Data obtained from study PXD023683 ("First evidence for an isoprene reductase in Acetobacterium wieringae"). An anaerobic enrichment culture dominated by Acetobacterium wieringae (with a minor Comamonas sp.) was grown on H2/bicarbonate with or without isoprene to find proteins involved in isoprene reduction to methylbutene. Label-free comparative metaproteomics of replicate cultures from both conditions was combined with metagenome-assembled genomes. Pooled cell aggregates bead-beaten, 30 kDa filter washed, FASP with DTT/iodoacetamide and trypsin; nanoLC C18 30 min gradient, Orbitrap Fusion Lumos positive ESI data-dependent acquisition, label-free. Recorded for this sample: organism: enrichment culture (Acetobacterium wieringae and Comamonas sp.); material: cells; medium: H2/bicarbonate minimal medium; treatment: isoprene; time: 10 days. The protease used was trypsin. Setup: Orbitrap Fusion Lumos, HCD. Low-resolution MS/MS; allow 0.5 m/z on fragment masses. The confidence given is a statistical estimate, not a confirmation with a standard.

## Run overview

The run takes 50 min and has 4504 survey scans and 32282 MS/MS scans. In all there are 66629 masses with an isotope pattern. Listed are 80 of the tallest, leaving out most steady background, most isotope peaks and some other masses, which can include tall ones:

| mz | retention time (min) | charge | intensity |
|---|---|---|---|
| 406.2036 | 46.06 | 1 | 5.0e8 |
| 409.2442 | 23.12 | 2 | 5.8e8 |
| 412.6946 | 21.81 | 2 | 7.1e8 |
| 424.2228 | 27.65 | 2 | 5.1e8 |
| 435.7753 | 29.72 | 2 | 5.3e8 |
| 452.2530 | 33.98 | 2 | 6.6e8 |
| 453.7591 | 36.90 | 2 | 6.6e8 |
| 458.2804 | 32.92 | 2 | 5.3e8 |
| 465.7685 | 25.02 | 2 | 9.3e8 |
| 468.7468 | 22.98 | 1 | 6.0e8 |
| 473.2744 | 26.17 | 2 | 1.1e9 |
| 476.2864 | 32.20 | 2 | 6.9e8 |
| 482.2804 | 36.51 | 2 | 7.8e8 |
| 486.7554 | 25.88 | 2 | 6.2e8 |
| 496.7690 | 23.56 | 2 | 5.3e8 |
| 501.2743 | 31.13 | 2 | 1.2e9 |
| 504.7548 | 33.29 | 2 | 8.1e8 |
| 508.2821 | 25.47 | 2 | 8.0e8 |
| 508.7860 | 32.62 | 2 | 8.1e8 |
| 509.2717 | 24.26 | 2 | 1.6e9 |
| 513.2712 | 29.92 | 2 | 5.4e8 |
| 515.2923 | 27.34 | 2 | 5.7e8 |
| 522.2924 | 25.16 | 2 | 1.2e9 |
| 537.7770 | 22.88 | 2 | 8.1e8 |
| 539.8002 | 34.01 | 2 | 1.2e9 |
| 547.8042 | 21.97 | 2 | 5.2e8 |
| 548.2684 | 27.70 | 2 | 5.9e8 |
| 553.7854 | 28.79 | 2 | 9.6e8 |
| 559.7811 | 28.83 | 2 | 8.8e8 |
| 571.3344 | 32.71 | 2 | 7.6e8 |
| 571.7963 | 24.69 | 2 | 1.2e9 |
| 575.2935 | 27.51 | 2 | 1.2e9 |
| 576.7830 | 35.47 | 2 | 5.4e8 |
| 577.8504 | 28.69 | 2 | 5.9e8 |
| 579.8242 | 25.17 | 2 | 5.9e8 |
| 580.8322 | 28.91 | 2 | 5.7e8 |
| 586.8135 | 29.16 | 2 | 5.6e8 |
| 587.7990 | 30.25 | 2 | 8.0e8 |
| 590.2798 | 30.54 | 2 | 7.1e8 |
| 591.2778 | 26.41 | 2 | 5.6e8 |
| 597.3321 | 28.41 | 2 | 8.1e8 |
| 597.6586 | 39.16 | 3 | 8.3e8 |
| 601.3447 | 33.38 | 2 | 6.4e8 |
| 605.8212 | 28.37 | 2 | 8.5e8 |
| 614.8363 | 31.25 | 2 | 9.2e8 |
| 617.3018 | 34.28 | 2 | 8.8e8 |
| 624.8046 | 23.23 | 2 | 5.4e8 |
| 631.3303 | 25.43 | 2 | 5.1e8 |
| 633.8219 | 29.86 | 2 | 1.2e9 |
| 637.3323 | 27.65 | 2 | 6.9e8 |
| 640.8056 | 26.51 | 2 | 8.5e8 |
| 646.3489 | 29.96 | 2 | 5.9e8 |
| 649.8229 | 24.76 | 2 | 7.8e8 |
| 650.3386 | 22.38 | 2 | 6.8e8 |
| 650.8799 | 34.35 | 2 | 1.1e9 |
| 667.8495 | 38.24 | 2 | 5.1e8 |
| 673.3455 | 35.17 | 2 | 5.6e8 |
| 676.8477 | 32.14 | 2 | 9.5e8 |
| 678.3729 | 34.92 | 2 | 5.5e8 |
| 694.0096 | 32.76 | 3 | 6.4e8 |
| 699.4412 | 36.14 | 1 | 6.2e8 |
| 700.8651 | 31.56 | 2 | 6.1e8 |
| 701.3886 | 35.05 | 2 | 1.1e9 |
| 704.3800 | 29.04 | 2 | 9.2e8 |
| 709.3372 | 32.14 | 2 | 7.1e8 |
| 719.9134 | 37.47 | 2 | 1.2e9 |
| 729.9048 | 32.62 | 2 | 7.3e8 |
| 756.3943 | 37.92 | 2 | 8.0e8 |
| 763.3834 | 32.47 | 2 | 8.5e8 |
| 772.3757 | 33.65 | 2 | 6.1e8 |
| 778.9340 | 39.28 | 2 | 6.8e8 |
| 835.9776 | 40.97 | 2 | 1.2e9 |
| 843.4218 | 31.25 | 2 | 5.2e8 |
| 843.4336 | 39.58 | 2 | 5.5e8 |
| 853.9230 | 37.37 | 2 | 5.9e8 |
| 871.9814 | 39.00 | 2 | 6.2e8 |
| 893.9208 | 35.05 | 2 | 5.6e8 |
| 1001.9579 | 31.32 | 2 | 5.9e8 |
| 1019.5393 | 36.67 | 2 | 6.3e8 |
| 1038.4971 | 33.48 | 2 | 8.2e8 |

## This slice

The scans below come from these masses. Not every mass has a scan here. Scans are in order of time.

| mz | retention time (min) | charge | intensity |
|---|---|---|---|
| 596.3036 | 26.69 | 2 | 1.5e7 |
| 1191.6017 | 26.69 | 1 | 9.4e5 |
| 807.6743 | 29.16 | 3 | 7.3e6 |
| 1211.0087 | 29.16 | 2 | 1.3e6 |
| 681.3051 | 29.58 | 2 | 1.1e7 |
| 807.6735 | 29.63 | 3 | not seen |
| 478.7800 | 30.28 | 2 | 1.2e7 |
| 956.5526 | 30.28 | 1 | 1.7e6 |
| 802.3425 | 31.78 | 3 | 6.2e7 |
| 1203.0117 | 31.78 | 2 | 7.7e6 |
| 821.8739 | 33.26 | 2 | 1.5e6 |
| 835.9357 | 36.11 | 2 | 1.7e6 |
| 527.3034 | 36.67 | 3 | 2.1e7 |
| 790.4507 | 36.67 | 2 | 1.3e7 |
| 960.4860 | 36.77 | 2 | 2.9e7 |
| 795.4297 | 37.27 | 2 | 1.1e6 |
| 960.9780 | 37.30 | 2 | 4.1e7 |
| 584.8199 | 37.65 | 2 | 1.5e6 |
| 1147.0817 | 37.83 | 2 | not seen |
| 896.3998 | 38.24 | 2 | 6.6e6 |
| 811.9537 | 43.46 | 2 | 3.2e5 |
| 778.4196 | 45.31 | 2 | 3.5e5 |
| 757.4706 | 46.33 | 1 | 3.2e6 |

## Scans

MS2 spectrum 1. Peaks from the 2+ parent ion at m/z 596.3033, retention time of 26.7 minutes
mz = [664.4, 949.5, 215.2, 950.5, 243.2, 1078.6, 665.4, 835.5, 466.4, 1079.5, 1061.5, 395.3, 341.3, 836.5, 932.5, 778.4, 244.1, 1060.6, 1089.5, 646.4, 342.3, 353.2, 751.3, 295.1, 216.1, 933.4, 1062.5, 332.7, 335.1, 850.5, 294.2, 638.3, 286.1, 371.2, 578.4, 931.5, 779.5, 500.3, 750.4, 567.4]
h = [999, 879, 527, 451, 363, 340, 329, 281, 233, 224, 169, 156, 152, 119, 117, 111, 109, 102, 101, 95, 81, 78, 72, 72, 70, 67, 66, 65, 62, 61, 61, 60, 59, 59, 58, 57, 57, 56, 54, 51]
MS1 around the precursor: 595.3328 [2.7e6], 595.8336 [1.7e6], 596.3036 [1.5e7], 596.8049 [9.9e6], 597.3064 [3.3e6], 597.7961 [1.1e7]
Sequence: IENGNPTATFK
Confidence: 0.99
Assignments:
- a2, 215.2
- b2, 243.2
- y2, 294.2
- y6²⁺, 332.7
- y3, 395.3
- y4, 466.4
- a5, 500.3
- y5, 567.4
- y6-H2O, 646.4
- y6, 664.4
- y6 13C, 665.4
- y7, 778.4
- y8, 835.5
- y8 13C, 836.5
- y9-H2O, 931.5
- y9-NH3, 932.5
- y9-NH3 13C, 933.4
- y9, 949.5
- y9 13C, 950.5
- y10-H2O, 1060.6
- y10-NH3, 1061.5
- y10-NH3 13C, 1062.5
- y10, 1078.6
- y10 13C, 1079.5

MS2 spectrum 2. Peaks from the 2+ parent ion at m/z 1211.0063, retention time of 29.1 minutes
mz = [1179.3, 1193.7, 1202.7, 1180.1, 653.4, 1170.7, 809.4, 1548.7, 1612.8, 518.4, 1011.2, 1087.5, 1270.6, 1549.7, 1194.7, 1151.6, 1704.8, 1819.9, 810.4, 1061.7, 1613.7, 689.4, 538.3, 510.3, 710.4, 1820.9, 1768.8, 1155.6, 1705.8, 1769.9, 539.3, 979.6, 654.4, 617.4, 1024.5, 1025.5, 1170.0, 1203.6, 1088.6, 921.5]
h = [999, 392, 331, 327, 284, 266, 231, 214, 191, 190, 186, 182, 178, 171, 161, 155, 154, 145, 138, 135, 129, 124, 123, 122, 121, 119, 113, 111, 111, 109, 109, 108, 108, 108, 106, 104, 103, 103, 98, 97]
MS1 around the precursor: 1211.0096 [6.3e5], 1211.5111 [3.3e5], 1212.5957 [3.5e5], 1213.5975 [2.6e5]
Sequence: IGETHDGVSQMDWM[Oxidation]EQEQER
Confidence: 0.98
Assignments:
- a5, 510.3
- b5, 538.3
- b6, 653.4
- b6 13C, 654.4
- y5, 689.4
- b7, 710.4
- b8, 809.4
- b8 13C, 810.4
- y16²⁺, 1011.2
- b10, 1024.5
- y17²⁺, 1061.7
- y8, 1151.6
- b11, 1155.6
- b12, 1270.6
- y12, 1612.8
- y12 13C, 1613.7
- y14, 1768.8
- y14 13C, 1769.9

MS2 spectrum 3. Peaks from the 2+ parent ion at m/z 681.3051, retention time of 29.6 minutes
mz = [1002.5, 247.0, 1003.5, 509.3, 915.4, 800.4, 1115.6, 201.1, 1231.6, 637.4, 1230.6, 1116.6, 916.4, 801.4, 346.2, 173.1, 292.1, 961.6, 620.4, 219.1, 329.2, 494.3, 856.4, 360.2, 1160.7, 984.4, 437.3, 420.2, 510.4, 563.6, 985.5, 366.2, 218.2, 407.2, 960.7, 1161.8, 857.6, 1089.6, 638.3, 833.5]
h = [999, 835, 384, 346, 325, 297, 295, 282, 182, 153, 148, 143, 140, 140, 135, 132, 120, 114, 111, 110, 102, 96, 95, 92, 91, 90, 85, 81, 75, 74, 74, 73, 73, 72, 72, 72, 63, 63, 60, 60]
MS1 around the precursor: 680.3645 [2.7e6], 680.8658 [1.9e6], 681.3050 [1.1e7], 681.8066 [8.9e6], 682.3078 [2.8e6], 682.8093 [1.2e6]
Sequence: MDISDYQYQAK
Confidence: 0.99
Assignments:
- y2-NH3, 201.1
- y2, 218.2
- a2, 219.1
- b2, 247.0
- y3-NH3, 329.2
- y3, 346.2
- b3, 360.2
- y4, 509.3
- y4 13C, 510.4
- y5-NH3, 620.4
- y5, 637.4
- y5 13C, 638.3
- y6, 800.4
- y6 13C, 801.4
- y7, 915.4
- y7 13C, 916.4
- y8-H2O, 984.4
- y8, 1002.5
- y8 13C, 1003.5
- y9, 1115.6
- y9 13C, 1116.6
- y10, 1230.6

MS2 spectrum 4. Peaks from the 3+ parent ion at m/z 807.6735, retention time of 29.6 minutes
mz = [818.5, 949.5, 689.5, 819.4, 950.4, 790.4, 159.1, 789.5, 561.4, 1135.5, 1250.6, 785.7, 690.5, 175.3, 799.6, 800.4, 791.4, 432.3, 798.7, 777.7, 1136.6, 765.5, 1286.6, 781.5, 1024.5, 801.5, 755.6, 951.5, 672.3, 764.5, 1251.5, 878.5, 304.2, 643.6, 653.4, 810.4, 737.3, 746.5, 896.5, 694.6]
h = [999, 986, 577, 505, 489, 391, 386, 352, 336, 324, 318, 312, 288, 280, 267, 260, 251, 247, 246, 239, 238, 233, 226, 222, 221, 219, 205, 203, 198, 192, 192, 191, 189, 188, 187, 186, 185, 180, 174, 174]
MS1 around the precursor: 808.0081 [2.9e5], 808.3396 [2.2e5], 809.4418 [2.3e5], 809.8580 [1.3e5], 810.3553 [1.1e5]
Same neutral mass as scan 2, in a different charge state. A modification may sit on another residue here, which would move the fragments between the two sites. Recurring here: that scan's b6, b10 and y5.
Sequence: IGETHDGVSQM[Oxidation]DWMEQEQER
Confidence: 0.99
Assignments:
- W immonium, 159.1
- y1, 175.3
- y2, 304.2
- y3, 432.3
- y4, 561.4
- b6, 653.4
- y5-NH3, 672.3
- y5, 689.5
- y5 13C, 690.5
- a8, 781.5
- y6, 818.5
- y6 13C, 819.4
- b9-H2O, 878.5
- b9, 896.5
- y7, 949.5
- y7 13C, 950.4
- b10, 1024.5
- y8, 1135.5
- y8 13C, 1136.6
- y9, 1250.6
- y9 13C, 1251.5
- b12, 1286.6

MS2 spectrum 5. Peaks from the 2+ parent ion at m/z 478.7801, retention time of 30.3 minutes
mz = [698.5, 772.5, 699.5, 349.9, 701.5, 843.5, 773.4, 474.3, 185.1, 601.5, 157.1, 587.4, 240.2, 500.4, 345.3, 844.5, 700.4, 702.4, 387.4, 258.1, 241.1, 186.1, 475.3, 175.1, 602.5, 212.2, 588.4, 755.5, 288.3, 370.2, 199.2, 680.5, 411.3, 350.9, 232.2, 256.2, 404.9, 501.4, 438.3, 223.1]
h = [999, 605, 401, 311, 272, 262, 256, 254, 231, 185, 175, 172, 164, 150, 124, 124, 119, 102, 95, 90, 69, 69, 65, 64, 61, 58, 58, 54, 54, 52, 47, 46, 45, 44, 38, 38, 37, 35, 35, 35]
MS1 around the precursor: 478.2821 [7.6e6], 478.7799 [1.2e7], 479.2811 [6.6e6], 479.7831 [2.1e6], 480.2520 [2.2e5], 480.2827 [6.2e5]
Sequence: LAANIELGR
Confidence: 0.99
Assignments:
- y1-H2O or a2, 157.1
- y1, 175.1
- b2, 185.1
- y2, 232.2
- b3, 256.2
- y3, 345.3
- b4, 370.2
- y4, 474.3
- y4 13C, 475.3
- y5, 587.4
- y5 13C, 588.4
- y6, 701.5
- y6 13C, 702.4
- y7-NH3, 755.5
- y7, 772.5
- y7 13C, 773.4
- y8, 843.5
- y8 13C, 844.5

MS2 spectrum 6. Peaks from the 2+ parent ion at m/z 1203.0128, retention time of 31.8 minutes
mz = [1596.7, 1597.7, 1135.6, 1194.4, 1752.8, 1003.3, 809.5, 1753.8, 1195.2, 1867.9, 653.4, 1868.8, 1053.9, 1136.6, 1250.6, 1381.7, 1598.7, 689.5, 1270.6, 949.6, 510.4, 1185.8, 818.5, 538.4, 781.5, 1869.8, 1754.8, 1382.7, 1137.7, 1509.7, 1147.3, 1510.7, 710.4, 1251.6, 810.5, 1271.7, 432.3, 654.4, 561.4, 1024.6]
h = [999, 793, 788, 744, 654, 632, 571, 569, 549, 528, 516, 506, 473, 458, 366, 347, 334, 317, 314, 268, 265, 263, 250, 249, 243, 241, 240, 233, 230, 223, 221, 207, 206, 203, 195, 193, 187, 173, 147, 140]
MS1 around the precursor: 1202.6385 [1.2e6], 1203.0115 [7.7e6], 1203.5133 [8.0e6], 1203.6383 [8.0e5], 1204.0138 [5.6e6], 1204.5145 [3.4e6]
Relative to scan 2, the neutral mass is about 15.99 Da lighter. Shared peaks include scan 2's b5, b6, b7, b8, b10, b12 and y5. Moved by the same mass, divided by the ion's charge: that scan's y8 to 1135.6, y12 to 1596.7, y14 to 1752.8, y16²⁺ to 1003.3, y17²⁺ to 1053.9.
Sequence: IGETHDGVSQMDWMEQEQER
Confidence: 0.99
Assignments:
- y3, 432.3
- a5, 510.4
- b5, 538.4
- y4, 561.4
- b6, 653.4
- b6 13C, 654.4
- y5, 689.5
- b7, 710.4
- a8, 781.5
- b8, 809.5
- b8 13C, 810.5
- y6, 818.5
- y7, 949.6
- y16²⁺, 1003.3
- b10, 1024.6
- y17²⁺, 1053.9
- y8, 1135.6
- y8 13C, 1136.6
- p-H2O²⁺, 1194.4
- y9, 1250.6
- y9 13C, 1251.6
- b12, 1270.6
- b12 13C, 1271.7
- y10, 1381.7
- y10 13C, 1382.7
- y11, 1509.7
- y11 13C, 1510.7
- y12, 1596.7
- y12 13C, 1597.7
- y14, 1752.8
- y14 13C, 1753.8
- y15, 1867.9
- y15 13C, 1868.8

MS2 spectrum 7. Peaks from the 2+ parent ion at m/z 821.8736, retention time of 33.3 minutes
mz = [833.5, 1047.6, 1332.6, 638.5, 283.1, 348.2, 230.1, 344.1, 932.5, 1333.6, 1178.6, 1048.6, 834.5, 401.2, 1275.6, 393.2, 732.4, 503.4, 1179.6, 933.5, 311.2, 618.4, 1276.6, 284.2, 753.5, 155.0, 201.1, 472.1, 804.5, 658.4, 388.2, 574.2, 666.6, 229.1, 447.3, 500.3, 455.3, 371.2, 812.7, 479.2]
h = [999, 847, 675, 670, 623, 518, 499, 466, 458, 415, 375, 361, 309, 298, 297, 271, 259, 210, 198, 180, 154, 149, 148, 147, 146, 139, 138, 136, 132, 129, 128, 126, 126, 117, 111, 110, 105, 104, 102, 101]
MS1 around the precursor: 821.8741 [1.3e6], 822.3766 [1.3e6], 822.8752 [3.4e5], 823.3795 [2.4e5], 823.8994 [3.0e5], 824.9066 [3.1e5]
Sequence: FYGPMDVTNDDQIK
Confidence: 0.99
Assignments:
- a2, 283.1
- b2, 311.2
- y3-NH3, 371.2
- y3, 388.2
- b4-H2O, 447.3
- y4, 503.4
- y5, 618.4
- y11²⁺, 638.5
- y6, 732.4
- p-H2O²⁺, 812.7
- y7, 833.5
- y7 13C, 834.5
- y8, 932.5
- y8 13C, 933.5
- y9, 1047.6
- y9 13C, 1048.6
- y10, 1178.6
- y10 13C, 1179.6
- y11, 1275.6
- y11 13C, 1276.6
- y12, 1332.6
- y12 13C, 1333.6

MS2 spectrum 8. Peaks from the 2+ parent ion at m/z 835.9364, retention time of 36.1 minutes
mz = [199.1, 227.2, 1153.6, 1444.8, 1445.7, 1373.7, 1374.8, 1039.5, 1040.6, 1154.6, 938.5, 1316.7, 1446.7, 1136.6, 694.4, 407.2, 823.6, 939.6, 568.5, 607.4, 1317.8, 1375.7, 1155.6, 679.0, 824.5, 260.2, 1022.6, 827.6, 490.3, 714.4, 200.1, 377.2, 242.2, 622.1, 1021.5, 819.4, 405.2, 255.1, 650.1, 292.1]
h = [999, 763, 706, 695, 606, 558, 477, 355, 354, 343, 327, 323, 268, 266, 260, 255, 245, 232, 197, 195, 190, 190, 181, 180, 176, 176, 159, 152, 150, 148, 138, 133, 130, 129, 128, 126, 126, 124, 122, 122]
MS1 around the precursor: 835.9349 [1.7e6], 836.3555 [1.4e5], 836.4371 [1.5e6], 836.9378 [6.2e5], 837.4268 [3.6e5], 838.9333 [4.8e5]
Sequence: ILAGYNTDESSLFIK
Confidence: 0.99
Assignments:
- a2, 199.1
- b2, 227.2
- y2-H2O, 242.2
- y2, 260.2
- y3, 407.2
- a5, 490.3
- y10-H2O²⁺, 568.5
- y5, 607.4
- y11-H2O²⁺, 650.1
- y6, 694.4
- y7, 823.6
- y8, 938.5
- y8 13C, 939.6
- y9-H2O, 1021.5
- y9-NH3, 1022.6
- y9, 1039.5
- y10-NH3, 1136.6
- y10, 1153.6
- y10 13C, 1154.6
- y11, 1316.7
- y11 13C, 1317.8
- y12, 1373.7
- y12 13C, 1374.8
- y13, 1444.8
- y13 13C, 1445.7

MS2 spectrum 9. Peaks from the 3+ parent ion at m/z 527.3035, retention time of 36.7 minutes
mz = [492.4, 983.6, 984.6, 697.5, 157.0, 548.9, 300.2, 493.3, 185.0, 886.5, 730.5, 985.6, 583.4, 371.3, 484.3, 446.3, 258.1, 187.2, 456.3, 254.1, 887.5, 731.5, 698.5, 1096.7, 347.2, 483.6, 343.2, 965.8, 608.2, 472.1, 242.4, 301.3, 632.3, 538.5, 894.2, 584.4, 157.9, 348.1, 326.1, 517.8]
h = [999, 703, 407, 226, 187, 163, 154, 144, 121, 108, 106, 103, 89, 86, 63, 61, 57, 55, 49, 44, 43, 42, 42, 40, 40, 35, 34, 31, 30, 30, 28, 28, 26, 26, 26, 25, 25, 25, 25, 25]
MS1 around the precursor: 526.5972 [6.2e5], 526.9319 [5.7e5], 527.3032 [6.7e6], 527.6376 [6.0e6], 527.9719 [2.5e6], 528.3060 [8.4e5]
Sequence: IAGELLPGVFHVTAR
Confidence: 0.99
Assignments:
- a2 or y1-H2O, 157.0
- b2, 185.0
- a4, 343.2
- y3, 347.2
- b4, 371.3
- y4, 446.3
- a5, 456.3
- b5, 484.3
- y9²⁺, 492.4
- y10²⁺, 548.9
- y5, 583.4
- y5 13C, 584.4
- y6, 730.5
- y6 13C, 731.5
- y8, 886.5
- y8 13C, 887.5
- y9, 983.6
- y9 13C, 984.6
- y10, 1096.7

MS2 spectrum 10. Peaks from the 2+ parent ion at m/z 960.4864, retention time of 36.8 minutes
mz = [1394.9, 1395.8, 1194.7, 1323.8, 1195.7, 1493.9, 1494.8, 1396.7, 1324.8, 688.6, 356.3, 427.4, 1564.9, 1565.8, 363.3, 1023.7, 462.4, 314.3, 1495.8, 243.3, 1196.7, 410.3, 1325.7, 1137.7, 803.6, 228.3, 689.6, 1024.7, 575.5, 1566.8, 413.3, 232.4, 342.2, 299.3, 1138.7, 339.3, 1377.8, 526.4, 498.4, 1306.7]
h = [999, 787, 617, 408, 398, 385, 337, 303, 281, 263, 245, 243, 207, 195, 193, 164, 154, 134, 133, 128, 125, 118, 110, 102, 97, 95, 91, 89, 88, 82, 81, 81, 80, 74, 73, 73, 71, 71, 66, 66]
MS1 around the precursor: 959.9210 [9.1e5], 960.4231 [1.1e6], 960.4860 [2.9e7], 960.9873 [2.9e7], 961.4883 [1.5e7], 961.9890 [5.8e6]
Sequence: LNQAVAEGNGYDLLVMGR
Confidence: 0.99
Assignments:
- b2, 228.3
- y2, 232.4
- b3-NH3, 339.3
- b3, 356.3
- y3, 363.3
- b4-NH3, 410.3
- b4, 427.4
- y4, 462.4
- a5, 498.4
- b5, 526.4
- y5, 575.5
- y6, 688.6
- y6 13C, 689.6
- y7, 803.6
- y9, 1023.7
- y9 13C, 1024.7
- y10, 1137.7
- y10 13C, 1138.7
- y11, 1194.7
- y11 13C, 1195.7
- y12-NH3, 1306.7
- y12, 1323.8
- y12 13C, 1324.8
- y13-NH3, 1377.8
- y13, 1394.9
- y13 13C, 1395.8
- y14, 1493.9
- y14 13C, 1494.8
- y15, 1564.9
- y15 13C, 1565.8

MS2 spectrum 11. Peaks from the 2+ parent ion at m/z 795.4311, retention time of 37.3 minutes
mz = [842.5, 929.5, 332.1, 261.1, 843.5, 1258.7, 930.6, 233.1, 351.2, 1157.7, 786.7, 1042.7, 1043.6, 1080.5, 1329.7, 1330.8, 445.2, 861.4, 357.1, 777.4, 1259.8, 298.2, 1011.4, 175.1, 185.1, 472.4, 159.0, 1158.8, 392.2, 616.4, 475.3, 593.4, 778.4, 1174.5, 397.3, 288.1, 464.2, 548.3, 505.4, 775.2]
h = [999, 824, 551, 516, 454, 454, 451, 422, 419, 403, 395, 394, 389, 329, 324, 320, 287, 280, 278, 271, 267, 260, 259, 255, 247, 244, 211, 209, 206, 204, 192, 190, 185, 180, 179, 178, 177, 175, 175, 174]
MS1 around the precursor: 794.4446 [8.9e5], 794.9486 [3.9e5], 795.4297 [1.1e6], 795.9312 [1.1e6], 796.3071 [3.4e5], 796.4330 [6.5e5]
Sequence: IFATDLSPEALSVAR
Confidence: 0.99
Assignments:
- y1, 175.1
- a2, 233.1
- b2, 261.1
- b3, 332.1
- b5, 548.3
- y6, 616.4
- p-H2O²⁺, 786.7
- y8, 842.5
- y8 13C, 843.5
- y9, 929.5
- y9 13C, 930.6
- y10, 1042.7
- y11, 1157.7
- y11 13C, 1158.8
- y12, 1258.7
- y12 13C, 1259.8
- y13, 1329.7
- y13 13C, 1330.8

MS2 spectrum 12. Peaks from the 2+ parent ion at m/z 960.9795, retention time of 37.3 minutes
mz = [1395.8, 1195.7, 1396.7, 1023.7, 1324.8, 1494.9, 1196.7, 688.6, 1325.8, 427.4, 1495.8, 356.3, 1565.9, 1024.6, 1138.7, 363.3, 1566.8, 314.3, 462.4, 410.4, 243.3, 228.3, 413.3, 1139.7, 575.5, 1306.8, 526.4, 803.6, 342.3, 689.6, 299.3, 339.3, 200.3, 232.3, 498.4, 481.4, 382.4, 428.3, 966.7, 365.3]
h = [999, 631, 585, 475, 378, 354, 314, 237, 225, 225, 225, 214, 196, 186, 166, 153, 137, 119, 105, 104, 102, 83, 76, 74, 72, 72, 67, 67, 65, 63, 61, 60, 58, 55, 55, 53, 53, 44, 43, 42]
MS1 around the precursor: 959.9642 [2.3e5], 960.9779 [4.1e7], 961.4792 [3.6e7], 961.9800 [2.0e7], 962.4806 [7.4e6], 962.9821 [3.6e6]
Against scan 10, the neutral mass is about 0.99 Da heavier. Shared peaks include that scan's b5, y2, y3, y4, y5, y6, y7 and y9.
Sequence: LNQAVAEGN[Deamidated]GYDLLVMGR
Confidence: 0.95
Assignments:
- a2, 200.3
- b2, 228.3
- y2, 232.3
- b3-NH3, 339.3
- b3, 356.3
- y3, 363.3
- b4-NH3, 410.4
- b4, 427.4
- b4 13C, 428.3
- y4, 462.4
- a5, 498.4
- b5, 526.4
- y5, 575.5
- y6, 688.6
- y6 13C, 689.6
- y7, 803.6
- y8, 966.7
- y9, 1023.7
- y9 13C, 1024.6
- y10, 1138.7
- y10 13C, 1139.7
- y11, 1195.7
- y11 13C, 1196.7
- y12-H2O, 1306.8
- y12, 1324.8
- y12 13C, 1325.8
- y13, 1395.8
- y13 13C, 1396.7
- y14, 1494.9
- y14 13C, 1495.8
- y15, 1565.9
- y15 13C, 1566.8

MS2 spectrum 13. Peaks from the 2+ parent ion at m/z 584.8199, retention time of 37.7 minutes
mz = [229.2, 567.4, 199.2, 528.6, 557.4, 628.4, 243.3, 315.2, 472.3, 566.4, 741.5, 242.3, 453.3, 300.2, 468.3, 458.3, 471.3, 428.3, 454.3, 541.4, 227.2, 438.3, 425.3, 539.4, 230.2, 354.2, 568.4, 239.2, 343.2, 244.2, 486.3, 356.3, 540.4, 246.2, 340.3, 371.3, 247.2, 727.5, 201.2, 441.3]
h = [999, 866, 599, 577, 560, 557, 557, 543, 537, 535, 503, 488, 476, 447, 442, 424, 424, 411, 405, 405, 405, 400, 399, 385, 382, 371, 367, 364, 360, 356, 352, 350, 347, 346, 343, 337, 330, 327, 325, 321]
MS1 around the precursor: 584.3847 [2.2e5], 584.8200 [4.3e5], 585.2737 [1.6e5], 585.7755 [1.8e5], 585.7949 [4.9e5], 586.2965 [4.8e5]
Sequence: [Carbamyl]-AAELIAVPDAR
Confidence: 0.85
Could also be: none of these, probability 0.15
Assignments:
- y2, 246.2
- b3, 315.2
- y7²⁺, 371.3
- b4, 428.3
- y4, 458.3
- b5, 541.4
- y5, 557.4
- y6, 628.4
- y7, 741.5

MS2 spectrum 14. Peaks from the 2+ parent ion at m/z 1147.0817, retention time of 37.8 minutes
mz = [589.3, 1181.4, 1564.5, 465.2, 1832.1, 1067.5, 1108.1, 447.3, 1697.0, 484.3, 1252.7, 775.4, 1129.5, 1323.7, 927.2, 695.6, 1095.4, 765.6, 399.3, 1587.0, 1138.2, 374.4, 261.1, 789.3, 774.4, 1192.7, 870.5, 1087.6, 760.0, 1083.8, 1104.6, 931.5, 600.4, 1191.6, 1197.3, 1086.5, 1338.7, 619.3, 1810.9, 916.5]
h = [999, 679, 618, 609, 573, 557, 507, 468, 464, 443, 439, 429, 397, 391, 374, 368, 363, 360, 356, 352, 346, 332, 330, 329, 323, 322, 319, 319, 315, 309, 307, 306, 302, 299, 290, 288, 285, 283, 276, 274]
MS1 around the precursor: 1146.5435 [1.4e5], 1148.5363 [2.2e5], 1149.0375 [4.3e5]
Sequence: ILEQLDENFSDTLSVSQINK
Confidence: 0.90
Assignments:
- y2, 261.1
- y3, 374.4
- b4, 484.3
- y5, 589.3
- y7, 775.4
- y10-H2O, 1086.5
- y10, 1104.6
- p-H2O²⁺, 1138.2
- y11, 1191.6
- y12, 1338.7
- y15, 1697.0

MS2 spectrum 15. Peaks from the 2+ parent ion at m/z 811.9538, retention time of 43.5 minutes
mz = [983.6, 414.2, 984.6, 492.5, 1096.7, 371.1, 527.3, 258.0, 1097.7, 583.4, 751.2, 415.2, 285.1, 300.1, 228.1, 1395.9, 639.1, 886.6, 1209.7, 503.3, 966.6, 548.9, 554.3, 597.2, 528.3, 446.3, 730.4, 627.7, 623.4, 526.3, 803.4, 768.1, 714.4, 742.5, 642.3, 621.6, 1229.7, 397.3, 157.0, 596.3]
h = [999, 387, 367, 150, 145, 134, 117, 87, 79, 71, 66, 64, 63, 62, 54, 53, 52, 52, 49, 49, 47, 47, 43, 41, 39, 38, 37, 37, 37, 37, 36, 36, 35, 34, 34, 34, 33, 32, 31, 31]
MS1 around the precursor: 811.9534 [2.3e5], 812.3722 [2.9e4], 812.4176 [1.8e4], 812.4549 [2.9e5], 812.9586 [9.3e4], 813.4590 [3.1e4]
Against scan 9, the neutral mass is about 43.00 Da heavier. Recurring here: that scan's y4, y5, y6, y8, y9, y9²⁺, y10 and y10²⁺. Shifted by that mass: scan 9's b4 to 414.2, b5 to 527.3.
Sequence: [Carbamyl]-IAGELLPGVFHVTAR
Confidence: 0.85
Could also be: none of these, probability 0.15
Assignments:
- b3, 285.1
- b4-NH3, 397.3
- b4, 414.2
- b4 13C, 415.2
- y4, 446.3
- y9²⁺, 492.5
- b5, 527.3
- b5 13C, 528.3
- y10²⁺, 548.9
- y5, 583.4
- b6-NH3, 623.4
- y6, 730.4
- y8, 886.6
- y9-NH3, 966.6
- y9, 983.6
- y9 13C, 984.6
- y10, 1096.7
- y10 13C, 1097.7
- y11, 1209.7
- y13, 1395.9

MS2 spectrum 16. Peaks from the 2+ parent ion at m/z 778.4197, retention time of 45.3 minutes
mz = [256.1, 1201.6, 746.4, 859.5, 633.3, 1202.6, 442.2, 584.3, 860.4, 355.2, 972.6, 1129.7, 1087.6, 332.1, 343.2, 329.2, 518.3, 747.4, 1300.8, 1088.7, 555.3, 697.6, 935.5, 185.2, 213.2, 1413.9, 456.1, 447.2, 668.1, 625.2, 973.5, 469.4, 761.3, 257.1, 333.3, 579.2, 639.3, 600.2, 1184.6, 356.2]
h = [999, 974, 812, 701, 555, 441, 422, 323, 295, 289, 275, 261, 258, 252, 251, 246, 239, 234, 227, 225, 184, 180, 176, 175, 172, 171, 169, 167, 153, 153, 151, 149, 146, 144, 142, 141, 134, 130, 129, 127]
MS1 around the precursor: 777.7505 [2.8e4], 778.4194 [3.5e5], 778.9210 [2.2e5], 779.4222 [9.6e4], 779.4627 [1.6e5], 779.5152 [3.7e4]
Sequence: [Carbamyl]-VLVNDLILDADGQK
Confidence: 0.85
Could also be: none of these, probability 0.15
Assignments:
- b2, 256.1
- y3, 332.1
- b3, 355.2
- y4, 447.2
- b4, 469.4
- y5, 518.3
- b5, 584.3
- y6, 633.3
- y7, 746.4
- y7 13C, 747.4
- y8, 859.5
- y8 13C, 860.4
- y9, 972.6
- y9 13C, 973.5
- y10, 1087.6
- y10 13C, 1088.7
- y11-NH3, 1184.6
- y11, 1201.6
- y11 13C, 1202.6
- y12, 1300.8
- y13, 1413.9

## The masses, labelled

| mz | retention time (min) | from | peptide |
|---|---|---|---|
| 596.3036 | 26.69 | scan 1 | IENGNPTATFK |
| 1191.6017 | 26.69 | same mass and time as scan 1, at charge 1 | IENGNPTATFK |
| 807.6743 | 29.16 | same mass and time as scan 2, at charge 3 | IGETHDGVSQMDWM[Oxidation]EQEQER |
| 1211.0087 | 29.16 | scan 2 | IGETHDGVSQMDWM[Oxidation]EQEQER |
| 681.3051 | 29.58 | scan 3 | MDISDYQYQAK |
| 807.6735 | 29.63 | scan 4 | IGETHDGVSQM[Oxidation]DWMEQEQER |
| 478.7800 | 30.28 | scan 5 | LAANIELGR |
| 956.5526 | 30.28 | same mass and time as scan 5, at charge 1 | LAANIELGR |
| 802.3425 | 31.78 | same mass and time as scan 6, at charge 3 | IGETHDGVSQMDWMEQEQER |
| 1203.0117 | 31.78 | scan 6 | IGETHDGVSQMDWMEQEQER |
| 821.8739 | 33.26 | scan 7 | FYGPMDVTNDDQIK |
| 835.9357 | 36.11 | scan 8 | ILAGYNTDESSLFIK |
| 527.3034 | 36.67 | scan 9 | IAGELLPGVFHVTAR |
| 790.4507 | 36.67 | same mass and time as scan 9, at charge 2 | IAGELLPGVFHVTAR |
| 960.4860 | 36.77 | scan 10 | LNQAVAEGNGYDLLVMGR |
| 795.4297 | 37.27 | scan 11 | IFATDLSPEALSVAR |
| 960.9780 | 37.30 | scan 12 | LNQAVAEGN[Deamidated]GYDLLVMGR |
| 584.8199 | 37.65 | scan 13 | [Carbamyl]-AAELIAVPDAR |
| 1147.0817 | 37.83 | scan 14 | ILEQLDENFSDTLSVSQINK |
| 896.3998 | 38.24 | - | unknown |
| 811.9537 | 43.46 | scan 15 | [Carbamyl]-IAGELLPGVFHVTAR |
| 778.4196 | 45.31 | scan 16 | [Carbamyl]-VLVNDLILDADGQK |
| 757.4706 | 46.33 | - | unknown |